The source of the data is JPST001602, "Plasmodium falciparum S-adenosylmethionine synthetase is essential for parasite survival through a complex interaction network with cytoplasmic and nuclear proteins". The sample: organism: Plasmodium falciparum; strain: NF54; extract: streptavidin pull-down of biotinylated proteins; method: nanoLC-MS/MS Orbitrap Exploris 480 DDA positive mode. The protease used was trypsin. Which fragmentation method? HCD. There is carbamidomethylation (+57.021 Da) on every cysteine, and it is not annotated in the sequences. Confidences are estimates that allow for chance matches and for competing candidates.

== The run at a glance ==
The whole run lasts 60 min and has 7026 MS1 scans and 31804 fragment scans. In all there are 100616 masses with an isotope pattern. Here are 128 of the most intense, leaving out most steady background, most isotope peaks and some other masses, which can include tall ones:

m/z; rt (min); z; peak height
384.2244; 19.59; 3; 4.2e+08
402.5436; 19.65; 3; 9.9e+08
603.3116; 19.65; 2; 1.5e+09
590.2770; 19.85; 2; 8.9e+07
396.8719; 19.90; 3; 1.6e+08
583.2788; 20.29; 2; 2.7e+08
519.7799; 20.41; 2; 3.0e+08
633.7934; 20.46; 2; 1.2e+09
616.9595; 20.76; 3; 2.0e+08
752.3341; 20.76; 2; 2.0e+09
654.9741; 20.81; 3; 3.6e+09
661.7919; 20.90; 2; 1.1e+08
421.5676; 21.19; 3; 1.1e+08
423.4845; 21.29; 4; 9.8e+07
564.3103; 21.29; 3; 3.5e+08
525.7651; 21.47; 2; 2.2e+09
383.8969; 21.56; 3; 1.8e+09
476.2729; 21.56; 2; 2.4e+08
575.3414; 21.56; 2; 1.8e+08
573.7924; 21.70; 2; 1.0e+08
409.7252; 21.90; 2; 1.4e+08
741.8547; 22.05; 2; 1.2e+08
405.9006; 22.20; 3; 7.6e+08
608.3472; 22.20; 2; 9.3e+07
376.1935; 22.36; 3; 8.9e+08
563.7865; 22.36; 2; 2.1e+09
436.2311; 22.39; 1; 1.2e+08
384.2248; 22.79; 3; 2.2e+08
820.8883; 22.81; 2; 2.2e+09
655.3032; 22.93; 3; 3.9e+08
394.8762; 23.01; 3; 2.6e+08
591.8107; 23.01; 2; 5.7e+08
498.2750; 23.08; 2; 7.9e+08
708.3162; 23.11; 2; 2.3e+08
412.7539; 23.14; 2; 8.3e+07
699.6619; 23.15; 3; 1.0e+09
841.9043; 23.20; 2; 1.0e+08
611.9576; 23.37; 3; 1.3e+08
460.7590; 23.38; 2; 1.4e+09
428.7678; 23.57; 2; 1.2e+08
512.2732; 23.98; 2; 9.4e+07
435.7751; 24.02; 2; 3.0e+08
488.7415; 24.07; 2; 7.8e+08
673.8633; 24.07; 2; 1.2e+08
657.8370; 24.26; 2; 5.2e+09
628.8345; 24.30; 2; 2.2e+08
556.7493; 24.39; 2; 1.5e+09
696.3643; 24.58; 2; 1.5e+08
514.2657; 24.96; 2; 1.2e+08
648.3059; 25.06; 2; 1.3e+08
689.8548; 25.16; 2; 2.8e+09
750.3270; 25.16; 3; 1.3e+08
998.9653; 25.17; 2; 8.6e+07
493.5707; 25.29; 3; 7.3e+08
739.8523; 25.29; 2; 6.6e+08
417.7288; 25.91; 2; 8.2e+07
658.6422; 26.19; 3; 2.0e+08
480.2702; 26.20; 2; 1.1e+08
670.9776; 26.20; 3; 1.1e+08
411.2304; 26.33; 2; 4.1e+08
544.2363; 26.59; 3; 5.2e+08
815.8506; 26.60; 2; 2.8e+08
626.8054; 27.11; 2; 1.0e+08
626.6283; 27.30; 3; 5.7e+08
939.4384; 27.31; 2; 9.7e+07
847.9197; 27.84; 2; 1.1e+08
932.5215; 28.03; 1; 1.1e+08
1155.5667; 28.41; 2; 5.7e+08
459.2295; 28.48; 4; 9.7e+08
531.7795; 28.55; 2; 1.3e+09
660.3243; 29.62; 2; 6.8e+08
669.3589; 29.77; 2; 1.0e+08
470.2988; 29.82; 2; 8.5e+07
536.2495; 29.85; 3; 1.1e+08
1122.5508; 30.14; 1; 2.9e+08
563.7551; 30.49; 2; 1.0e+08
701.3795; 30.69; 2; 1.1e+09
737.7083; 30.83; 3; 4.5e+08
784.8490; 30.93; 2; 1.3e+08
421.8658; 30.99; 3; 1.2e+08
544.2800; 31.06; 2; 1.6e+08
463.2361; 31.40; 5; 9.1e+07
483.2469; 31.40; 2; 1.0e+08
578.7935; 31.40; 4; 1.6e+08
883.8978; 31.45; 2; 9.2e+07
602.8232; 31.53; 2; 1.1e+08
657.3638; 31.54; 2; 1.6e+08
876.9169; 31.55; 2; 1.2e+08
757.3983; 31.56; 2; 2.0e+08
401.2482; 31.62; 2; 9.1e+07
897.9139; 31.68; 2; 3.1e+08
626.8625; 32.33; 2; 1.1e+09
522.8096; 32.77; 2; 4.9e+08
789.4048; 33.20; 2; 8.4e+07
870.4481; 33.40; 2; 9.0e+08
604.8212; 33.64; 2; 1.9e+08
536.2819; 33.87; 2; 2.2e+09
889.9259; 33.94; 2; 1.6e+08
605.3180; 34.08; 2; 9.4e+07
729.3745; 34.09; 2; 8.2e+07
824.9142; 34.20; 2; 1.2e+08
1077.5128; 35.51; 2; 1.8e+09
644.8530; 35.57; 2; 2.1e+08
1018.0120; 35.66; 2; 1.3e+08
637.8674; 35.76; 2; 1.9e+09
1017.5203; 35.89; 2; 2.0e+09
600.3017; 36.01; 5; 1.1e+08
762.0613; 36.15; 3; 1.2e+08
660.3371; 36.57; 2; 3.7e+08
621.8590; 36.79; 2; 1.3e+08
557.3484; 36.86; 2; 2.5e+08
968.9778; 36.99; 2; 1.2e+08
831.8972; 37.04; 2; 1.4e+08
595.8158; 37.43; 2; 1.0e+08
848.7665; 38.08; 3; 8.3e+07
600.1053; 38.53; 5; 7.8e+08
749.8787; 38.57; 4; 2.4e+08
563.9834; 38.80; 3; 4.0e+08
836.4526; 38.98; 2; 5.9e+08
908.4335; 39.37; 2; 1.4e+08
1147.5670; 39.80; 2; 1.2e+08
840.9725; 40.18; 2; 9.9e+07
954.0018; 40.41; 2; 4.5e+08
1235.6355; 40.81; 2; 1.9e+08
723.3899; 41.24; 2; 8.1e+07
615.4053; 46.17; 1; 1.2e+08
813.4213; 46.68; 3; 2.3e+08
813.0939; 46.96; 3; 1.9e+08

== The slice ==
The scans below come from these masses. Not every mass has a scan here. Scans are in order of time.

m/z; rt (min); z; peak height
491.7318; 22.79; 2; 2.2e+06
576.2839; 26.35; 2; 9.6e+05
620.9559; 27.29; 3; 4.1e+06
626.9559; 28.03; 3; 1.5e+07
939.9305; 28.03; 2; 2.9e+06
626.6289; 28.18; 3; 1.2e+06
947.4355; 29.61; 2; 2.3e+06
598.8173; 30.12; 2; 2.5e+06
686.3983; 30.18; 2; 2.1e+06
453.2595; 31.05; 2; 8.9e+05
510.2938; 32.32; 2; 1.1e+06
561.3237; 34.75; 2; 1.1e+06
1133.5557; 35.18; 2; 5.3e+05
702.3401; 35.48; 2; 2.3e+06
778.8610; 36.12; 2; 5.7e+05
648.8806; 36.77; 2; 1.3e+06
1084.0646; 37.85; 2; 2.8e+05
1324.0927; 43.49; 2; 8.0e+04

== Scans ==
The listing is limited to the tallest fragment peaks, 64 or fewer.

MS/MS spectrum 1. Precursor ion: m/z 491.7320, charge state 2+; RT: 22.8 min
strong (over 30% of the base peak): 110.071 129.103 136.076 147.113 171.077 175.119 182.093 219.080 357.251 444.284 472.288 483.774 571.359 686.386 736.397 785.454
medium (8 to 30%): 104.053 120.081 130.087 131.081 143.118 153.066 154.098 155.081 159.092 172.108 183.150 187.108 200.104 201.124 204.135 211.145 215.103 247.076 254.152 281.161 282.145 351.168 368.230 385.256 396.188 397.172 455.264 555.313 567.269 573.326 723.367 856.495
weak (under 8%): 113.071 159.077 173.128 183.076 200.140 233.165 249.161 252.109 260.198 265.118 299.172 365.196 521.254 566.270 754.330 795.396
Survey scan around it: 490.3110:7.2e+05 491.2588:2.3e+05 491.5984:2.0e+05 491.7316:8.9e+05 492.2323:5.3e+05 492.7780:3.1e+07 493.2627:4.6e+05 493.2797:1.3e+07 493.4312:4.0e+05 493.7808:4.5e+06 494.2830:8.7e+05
Peak labels:
147.113 → y1
260.198 → y2
357.251 → y3
444.284 → y4
573.326 → y5
736.397 → y6
247.076 → b2
129.103 → y1-H2O
130.087 → y1-NH3
555.313 → y5-H2O
219.080 → a2
104.053 → immonium M
136.076 → immonium Y
Shortlist:
- DMYESPIK (0.99)

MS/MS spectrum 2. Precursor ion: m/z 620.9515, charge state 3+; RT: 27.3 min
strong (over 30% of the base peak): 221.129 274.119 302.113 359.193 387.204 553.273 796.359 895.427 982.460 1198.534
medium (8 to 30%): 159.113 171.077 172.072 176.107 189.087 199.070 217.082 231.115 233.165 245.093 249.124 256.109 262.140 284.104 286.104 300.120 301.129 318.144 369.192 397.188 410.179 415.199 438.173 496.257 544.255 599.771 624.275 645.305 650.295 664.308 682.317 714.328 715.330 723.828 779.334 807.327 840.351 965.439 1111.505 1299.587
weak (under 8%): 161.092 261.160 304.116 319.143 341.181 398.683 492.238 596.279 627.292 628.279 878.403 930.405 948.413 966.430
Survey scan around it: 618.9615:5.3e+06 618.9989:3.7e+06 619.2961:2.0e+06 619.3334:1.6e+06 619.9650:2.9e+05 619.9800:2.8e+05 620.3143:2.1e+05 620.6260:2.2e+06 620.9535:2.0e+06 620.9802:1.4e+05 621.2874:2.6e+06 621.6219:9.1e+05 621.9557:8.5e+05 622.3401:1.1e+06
Peak labels: nothing assigned
Shortlist: no confident match

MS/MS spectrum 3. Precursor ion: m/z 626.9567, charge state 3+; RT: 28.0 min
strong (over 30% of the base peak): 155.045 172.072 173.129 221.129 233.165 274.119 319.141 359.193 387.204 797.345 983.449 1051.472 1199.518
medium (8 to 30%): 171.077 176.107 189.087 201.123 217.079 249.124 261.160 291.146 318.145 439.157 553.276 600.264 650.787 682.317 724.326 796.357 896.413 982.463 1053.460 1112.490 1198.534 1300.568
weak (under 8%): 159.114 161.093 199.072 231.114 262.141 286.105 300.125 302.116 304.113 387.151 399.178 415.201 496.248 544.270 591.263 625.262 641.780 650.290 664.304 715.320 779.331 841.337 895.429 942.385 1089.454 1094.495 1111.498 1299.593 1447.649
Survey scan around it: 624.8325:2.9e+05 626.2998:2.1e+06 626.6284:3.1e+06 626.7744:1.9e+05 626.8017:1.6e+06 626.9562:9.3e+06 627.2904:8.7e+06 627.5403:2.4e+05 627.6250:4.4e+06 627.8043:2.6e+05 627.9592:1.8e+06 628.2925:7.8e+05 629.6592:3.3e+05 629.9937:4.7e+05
Peak labels:
262.141 → y2
359.193 → y3
496.248 → y4
553.276 → y5
682.317 → y6
797.345 → y7
399.178 → y7 2+
1112.490 → y10
1199.518 → y11
600.264 → y11 2+
1300.568 → y12
650.787 → y12 2+
1447.649 → y13
724.326 → y13 2+
172.072 → b2
319.141 → b3
896.413 → b8
983.449 → b9
664.304 → y6-H2O
779.331 → y7-H2O
591.263 → y11-H2O 2+
641.780 → y12-H2O 2+
715.320 → y13-H2O 2+
155.045 → b2-NH3
302.116 → b3-NH3
415.201 → b4-NH3
291.146 → a3
161.093 → internal TS-CO
171.077 → internal TS-H2O
189.087 → internal TS
221.129 → internal FT-CO
231.114 → internal FT-H2O
233.165 → internal FL-CO
249.124 → internal FT
261.160 → internal FL
286.105 → internal SES-H2O
304.113 → internal SES
439.157 → internal N(deam)EGH
Shortlist:
- GNFLFTSESVN(deam)EGHPDK (0.98)

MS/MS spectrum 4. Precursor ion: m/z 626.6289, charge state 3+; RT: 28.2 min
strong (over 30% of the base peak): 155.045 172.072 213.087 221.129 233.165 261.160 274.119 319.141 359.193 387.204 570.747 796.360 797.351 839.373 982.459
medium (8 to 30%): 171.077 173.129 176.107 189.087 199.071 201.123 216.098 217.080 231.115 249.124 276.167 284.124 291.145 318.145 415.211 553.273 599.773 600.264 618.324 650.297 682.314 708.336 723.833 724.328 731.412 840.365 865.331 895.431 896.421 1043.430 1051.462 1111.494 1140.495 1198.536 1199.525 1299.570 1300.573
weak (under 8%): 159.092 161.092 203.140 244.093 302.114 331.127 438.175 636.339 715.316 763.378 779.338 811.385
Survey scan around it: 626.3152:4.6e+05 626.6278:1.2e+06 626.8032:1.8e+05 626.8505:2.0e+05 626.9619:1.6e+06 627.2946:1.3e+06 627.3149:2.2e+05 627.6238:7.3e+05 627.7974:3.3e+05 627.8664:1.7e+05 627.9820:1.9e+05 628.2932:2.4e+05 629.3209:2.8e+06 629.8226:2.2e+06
Against scan 3, this peptide measures about 0.98 Da lighter. Shared peaks include that scan's b2, b3, b8, y3, y5 and y6. Shifted by that mass, divided by the ion's charge: scan 3's y7 to 796.360, y10 to 1111.494, y11 to 1198.536, y11 2+ to 599.773, y12 to 1299.570.
Peak labels:
359.193 → y3
553.273 → y5
682.314 → y6
796.360 → y7
895.431 → y8
982.459 → y9
1111.494 → y10
1198.536 → y11
599.773 → y11 2+
1299.570 → y12
650.297 → y12 2+
723.833 → y13 2+
172.072 → b2
319.141 → b3
896.421 → b8
779.338 → y7-NH3
715.316 → y13-NH3 2+
155.045 → b2-NH3
302.114 → b3-NH3
291.145 → a3
438.175 → internal NEGH
724.328 → y13 2+ M+1
1300.573 → y12 M+1
Shortlist:
- GNFLFTSESVNEGHPDK (0.99)

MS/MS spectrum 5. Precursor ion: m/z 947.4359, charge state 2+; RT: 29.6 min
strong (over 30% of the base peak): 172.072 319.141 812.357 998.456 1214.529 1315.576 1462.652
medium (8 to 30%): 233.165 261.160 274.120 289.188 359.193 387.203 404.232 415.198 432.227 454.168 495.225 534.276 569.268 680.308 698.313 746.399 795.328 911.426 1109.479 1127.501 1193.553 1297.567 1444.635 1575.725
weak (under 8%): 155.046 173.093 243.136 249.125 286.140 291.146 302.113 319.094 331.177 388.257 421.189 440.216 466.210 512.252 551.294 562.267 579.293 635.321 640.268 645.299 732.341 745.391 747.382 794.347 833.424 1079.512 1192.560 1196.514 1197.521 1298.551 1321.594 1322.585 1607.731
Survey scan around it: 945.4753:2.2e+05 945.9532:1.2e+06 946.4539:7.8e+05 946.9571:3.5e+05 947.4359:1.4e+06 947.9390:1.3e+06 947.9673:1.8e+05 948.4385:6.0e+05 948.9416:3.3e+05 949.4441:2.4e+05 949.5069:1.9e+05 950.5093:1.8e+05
Against scan 4, the neutral mass is about 15.99 Da heavier. Recurring here: scan 4's b2, b3 and y3. Shifted by that mass: that scan's y5 to 569.268, y6 to 698.313, y7 to 812.357, y8 to 911.426, y9 to 998.456.
Peak labels:
359.193 → y3
512.252 → y4
569.268 → y5
698.313 → y6
812.357 → y7
911.426 → y8
998.456 → y9
1127.501 → y10
1214.529 → y11
1315.576 → y12
1462.652 → y13
1575.725 → y14
172.072 → b2
319.141 → b3
432.227 → b4
579.293 → b5
495.225 → y4-NH3
680.308 → y6-H2O
794.347 → y7-H2O
795.328 → y7-NH3
1109.479 → y10-H2O
1196.514 → y11-H2O
1197.521 → y11-NH3
1297.567 → y12-H2O
1298.551 → y12-NH3
1444.635 → y13-H2O
155.046 → b2-NH3
302.113 → b3-NH3
415.198 → b4-NH3
562.267 → b5-NH3
291.146 → a3
404.232 → a4
233.165 → internal FL-CO
249.125 → internal FT
261.160 → internal FL
454.168 → internal NEGH(ox)
Shortlist:
- GNFLFTSESVNEGH(ox)PDK (0.90)

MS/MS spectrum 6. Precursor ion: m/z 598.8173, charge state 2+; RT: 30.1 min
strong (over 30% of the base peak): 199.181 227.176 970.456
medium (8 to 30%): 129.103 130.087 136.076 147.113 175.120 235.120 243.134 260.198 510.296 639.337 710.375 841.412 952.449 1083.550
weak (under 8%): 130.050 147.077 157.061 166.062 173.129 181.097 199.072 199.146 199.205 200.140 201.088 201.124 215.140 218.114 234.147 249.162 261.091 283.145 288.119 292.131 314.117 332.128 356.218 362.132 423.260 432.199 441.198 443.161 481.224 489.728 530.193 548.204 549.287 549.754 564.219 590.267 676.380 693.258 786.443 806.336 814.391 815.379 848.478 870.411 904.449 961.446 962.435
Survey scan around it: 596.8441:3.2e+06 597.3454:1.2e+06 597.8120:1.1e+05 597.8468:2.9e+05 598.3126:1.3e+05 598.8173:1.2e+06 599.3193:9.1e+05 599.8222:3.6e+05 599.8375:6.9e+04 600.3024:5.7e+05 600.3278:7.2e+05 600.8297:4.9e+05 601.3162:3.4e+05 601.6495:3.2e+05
Peak labels:
147.113 → y1
260.198 → y2
423.260 → y3
510.296 → y4
639.337 → y5
710.375 → y6
841.412 → y7
970.456 → y8
1083.550 → y9
227.176 → b2
356.218 → b3
129.103 → y1-H2O
130.087 → y1-NH3
952.449 → y8-H2O
199.181 → a2
201.088 → internal AE
215.140 → internal IE-CO
243.134 → internal IE
261.091 → internal EM
288.119 → internal AES
314.117 → internal EMA-H2O
332.128 → internal EMA
136.076 → immonium Y
Shortlist:
- IIEMAESYLK (0.99)

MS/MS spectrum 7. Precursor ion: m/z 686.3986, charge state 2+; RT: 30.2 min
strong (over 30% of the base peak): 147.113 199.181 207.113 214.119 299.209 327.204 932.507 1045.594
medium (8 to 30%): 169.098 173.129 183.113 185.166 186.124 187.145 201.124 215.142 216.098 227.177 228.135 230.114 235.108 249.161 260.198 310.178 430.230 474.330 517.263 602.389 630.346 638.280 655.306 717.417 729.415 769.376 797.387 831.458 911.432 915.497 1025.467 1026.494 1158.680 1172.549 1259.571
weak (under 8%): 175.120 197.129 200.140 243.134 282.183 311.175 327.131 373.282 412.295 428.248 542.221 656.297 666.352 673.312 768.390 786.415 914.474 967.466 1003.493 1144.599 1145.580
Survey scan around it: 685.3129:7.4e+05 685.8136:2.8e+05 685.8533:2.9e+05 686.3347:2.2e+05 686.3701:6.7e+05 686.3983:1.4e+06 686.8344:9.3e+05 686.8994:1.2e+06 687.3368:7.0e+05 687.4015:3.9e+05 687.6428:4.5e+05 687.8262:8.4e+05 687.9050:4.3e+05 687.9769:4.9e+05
Peak labels:
147.113 → y1
260.198 → y2
373.282 → y3
474.330 → y4
602.389 → y6
717.417 → y7
831.458 → y8
932.507 → y9
1045.594 → y10
1158.680 → y11
214.119 → b3
327.204 → b4
186.124 → a3
299.209 → a4
187.145 → internal IT-CO
197.129 → internal IT-H2O
199.181 → internal II-CO
215.142 → internal IT
216.098 → internal TN
227.177 → internal II
230.114 → internal GAT
Shortlist:
- GGVIITNDGATILK (0.99)

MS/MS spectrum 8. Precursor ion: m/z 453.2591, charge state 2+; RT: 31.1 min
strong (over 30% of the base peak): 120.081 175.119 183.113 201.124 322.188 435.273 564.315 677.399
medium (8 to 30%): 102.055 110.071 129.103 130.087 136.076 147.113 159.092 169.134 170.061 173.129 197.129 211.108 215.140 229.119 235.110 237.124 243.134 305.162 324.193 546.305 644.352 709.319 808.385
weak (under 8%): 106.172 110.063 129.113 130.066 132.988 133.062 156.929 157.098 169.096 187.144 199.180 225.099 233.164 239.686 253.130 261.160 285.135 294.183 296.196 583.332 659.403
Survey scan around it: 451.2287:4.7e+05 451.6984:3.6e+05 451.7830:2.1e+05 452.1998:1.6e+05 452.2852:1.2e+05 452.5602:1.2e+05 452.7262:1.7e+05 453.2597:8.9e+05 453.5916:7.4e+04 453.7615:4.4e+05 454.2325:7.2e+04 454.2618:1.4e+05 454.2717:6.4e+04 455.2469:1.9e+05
Peak labels:
175.119 → y1
322.188 → y2
435.273 → y3
564.315 → y4
677.399 → y5
229.119 → b2
305.162 → y2-NH3
546.305 → y4-H2O
211.108 → b2-H2O
324.193 → b3-H2O
102.055 → a1
201.124 → a2
215.140 → internal IE-CO
233.164 → internal IF-CO
243.134 → internal IE
261.160 → internal IF
120.081 → immonium F
129.113 → immonium R
Shortlist:
- EVIEIFR (0.90)

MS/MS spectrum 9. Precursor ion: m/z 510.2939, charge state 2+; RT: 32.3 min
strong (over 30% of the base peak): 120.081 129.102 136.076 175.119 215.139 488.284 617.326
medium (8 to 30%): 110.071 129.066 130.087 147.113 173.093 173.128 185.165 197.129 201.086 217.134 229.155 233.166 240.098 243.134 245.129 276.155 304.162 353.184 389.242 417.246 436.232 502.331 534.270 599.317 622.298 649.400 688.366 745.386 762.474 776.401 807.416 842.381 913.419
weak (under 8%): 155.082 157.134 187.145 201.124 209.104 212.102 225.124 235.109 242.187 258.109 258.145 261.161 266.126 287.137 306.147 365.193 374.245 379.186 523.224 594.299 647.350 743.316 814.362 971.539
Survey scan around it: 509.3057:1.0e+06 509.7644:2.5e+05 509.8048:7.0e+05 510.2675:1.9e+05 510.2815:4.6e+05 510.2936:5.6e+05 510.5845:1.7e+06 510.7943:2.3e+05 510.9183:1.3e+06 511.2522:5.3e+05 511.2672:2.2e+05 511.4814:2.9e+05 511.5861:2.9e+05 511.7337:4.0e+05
Peak labels:
147.113 → y1
276.155 → y2
389.242 → y3
502.331 → y4
649.400 → y5
762.474 → y6
258.109 → b2
129.102 → y1-H2O
130.087 → y1-NH3
258.145 → y2-H2O
240.098 → b2-H2O
353.184 → b3-H2O
120.081 → immonium F
Shortlist:
- EQLFLLEK (0.99)

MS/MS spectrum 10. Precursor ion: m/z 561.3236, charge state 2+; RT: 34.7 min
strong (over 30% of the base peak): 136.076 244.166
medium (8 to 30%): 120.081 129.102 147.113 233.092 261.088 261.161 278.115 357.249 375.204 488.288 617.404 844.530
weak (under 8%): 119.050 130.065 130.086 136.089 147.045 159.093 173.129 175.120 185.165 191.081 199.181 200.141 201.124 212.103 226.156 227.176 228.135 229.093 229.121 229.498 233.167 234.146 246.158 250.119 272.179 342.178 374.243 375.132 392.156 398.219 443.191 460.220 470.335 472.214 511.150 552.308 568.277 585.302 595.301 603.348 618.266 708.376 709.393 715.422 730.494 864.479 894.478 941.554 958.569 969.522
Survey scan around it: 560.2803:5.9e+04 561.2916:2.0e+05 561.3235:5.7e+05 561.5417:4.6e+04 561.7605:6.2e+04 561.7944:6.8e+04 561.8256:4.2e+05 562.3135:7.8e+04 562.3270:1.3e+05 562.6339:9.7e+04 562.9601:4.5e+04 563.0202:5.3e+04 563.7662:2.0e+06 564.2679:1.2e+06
Peak labels:
147.113 → y1
244.166 → y2
357.249 → y3
470.335 → y4
617.404 → y5
730.494 → y6
844.530 → y7
958.569 → y8
278.115 → b2
392.156 → b3
129.102 → y1-H2O
130.086 → y1-NH3
226.156 → y2-H2O
941.554 → y8-NH3
261.088 → b2-NH3
375.132 → b3-NH3
250.119 → a2
199.181 → internal LL-CO
200.141 → internal NI-CO
227.176 → internal LL
228.135 → internal NI
229.093 → internal NN
233.167 → internal IF-CO
261.161 → internal IF
342.178 → internal NNI
374.243 → internal IFL
375.204 → internal NIF
488.288 → internal NIFL
120.081 → immonium F
136.076 → immonium Y
Shortlist:
- YNNIFLLPK (0.99)

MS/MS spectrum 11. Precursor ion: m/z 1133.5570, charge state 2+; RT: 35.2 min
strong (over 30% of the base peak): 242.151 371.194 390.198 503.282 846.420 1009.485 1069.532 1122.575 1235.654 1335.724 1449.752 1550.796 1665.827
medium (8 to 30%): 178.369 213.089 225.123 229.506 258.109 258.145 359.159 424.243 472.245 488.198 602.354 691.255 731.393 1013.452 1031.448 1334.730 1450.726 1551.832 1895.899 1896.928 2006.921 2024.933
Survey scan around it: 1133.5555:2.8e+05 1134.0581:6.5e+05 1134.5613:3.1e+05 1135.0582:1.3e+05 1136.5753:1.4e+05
Peak labels:
390.198 → y3
503.282 → y4
602.354 → y5
731.393 → y6
846.420 → y7
1009.485 → y8
1122.575 → y9
1235.654 → y10
1334.730 → y11
1449.752 → y12
1550.796 → y13
1665.827 → y14
1895.899 → y16
2024.933 → y17
242.151 → b2
371.194 → b3
472.245 → b4
1031.448 → b9
258.145 → y2-H2O
2006.921 → y17-H2O
225.123 → b2-NH3
1013.452 → b9-H2O
258.109 → internal QE
359.159 → internal QET
488.198 → internal QETE
1335.724 → y11 M+1
Shortlist:
- IQETEDTDVLLYDEVINEK (0.99)

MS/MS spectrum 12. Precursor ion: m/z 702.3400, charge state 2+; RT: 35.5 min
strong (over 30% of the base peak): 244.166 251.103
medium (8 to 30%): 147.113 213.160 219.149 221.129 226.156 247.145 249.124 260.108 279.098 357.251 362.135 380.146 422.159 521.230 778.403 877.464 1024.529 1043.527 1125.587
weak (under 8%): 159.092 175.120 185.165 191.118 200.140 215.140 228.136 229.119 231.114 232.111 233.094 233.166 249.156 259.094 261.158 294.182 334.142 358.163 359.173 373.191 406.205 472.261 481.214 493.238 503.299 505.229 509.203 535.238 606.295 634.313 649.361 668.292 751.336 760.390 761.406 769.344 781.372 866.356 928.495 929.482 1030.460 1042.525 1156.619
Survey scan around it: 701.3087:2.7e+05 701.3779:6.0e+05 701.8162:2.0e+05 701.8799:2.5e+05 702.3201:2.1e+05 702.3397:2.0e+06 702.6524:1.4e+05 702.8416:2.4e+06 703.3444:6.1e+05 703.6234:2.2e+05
Peak labels:
147.113 → y1
244.166 → y2
357.251 → y3
649.361 → y5
778.403 → y6
877.464 → y7
1024.529 → y8
1125.587 → y9
279.098 → b2
380.146 → b3
226.156 → y2-H2O
760.390 → y6-H2O
362.135 → b3-H2O
509.203 → b4-H2O
866.356 → b7-H2O
251.103 → a2
219.149 → internal FV-CO
221.129 → internal TF-CO
229.119 → internal VE
231.114 → internal TF-H2O
247.145 → internal FV
249.124 → internal TF
259.094 → internal EE
358.163 → internal VEE
422.159 → internal EEY
505.229 → internal FVEE
535.238 → internal EEYI
Shortlist:
- DYTFVEEYIPK (0.99)

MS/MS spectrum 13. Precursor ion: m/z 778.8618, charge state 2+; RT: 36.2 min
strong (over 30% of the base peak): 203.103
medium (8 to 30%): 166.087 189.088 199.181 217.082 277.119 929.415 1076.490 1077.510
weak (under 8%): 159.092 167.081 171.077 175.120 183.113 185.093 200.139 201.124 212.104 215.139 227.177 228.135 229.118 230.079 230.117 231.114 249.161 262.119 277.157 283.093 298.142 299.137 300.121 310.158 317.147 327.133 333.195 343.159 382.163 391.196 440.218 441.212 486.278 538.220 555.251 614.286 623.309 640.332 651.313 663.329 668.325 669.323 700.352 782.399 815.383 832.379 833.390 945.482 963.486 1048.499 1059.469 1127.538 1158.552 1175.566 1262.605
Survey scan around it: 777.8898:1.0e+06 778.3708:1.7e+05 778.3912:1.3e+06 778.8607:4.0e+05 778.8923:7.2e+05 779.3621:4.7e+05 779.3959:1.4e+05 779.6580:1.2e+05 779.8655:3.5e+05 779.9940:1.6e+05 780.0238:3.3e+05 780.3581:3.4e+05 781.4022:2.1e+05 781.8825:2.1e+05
Peak labels:
166.087 → y1
382.163 → y3
700.352 → b6
815.383 → b7
929.415 → b8
1076.490 → b9
1175.566 → b10
1262.605 → b11
277.119 → y2-H2O
1059.469 → b9-NH3
1158.552 → b10-NH3
1048.499 → a9
Shortlist:
- KIDDEVDNFVSEF (0.99)

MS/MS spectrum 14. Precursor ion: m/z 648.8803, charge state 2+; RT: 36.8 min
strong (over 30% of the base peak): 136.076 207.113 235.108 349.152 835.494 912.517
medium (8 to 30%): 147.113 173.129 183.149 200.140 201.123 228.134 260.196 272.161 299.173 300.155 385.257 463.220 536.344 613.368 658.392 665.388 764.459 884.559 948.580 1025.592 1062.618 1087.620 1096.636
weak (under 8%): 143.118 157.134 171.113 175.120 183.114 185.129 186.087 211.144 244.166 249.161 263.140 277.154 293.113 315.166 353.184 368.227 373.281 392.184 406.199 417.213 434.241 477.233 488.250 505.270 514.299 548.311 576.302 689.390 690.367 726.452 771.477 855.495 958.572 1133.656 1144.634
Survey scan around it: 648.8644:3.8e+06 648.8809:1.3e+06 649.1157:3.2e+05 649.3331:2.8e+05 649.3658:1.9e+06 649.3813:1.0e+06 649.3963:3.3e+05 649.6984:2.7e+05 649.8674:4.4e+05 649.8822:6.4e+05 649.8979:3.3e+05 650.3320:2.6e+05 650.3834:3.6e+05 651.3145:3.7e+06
Peak labels:
175.120 → y1
385.257 → y3
514.299 → y4
613.368 → y5
726.452 → y6
855.495 → y7
1025.592 → y9
1096.636 → y10
201.123 → b2
272.161 → b3
368.227 → y3-NH3
183.114 → b2-H2O
173.129 → a2
244.166 → a3
300.155 → internal LGE
Shortlist:
- SLALGELVEPIR (0.99)

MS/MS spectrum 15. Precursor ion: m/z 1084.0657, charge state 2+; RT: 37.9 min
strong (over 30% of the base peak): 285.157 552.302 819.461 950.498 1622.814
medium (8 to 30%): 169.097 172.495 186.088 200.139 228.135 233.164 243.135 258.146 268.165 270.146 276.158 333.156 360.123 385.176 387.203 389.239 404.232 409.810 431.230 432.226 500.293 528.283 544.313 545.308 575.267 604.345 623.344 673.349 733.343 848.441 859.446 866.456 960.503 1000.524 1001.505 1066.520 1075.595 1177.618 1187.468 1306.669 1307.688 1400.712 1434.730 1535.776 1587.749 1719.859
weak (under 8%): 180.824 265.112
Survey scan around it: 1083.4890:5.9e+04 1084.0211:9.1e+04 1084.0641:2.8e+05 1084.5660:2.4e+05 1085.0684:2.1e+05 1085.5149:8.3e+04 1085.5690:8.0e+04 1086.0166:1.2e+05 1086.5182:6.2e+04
Peak labels:
276.158 → y2
389.239 → y3
552.302 → y4
623.344 → y5
819.461 → y7
950.498 → y8
1177.618 → y10
1306.669 → y11
1434.730 → y12
1535.776 → y13
1622.814 → y14
285.157 → b3
432.226 → b4
545.308 → b5
258.146 → y2-H2O
859.446 → y15-H2O 2+
528.283 → b5-NH3
404.232 → a4
186.088 → internal GQ
200.139 → internal NI-CO
228.135 → internal NI
243.135 → internal IE
268.165 → internal PVA
333.156 → internal GQF
431.230 → internal PVAY
544.313 → internal PVAYI
Shortlist:
- VGQFLSTQENIMPVAYIEK (0.99)

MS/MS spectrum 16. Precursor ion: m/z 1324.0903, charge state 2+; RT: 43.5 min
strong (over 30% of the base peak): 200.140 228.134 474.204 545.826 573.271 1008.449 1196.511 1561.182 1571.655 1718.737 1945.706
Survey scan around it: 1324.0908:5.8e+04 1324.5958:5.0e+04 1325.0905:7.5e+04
Peak labels:
1008.449 → y8
1196.511 → y10
1571.655 → y14
1718.737 → y15
228.134 → b2
474.204 → b4
573.271 → b5
200.140 → a2
Shortlist:
- NIMDVLNEFSSSNGMNENFDELK (0.90)

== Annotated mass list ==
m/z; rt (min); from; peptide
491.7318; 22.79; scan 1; DMYESPIK
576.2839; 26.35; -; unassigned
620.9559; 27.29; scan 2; unassigned
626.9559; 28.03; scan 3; GNFLFTSESVN(deam)EGHPDK
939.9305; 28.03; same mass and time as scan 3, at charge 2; GNFLFTSESVN(deam)EGHPDK
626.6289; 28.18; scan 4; GNFLFTSESVNEGHPDK
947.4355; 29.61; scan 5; GNFLFTSESVNEGH(ox)PDK
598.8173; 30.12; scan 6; IIEMAESYLK
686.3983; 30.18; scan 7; GGVIITNDGATILK
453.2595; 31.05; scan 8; EVIEIFR
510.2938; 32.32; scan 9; EQLFLLEK
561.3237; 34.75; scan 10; YNNIFLLPK
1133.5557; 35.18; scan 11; IQETEDTDVLLYDEVINEK
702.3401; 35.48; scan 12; DYTFVEEYIPK
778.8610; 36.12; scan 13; KIDDEVDNFVSEF
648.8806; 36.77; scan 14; SLALGELVEPIR
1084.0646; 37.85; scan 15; VGQFLSTQENIMPVAYIEK
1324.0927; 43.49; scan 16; NIMDVLNEFSSSNGMNENFDELK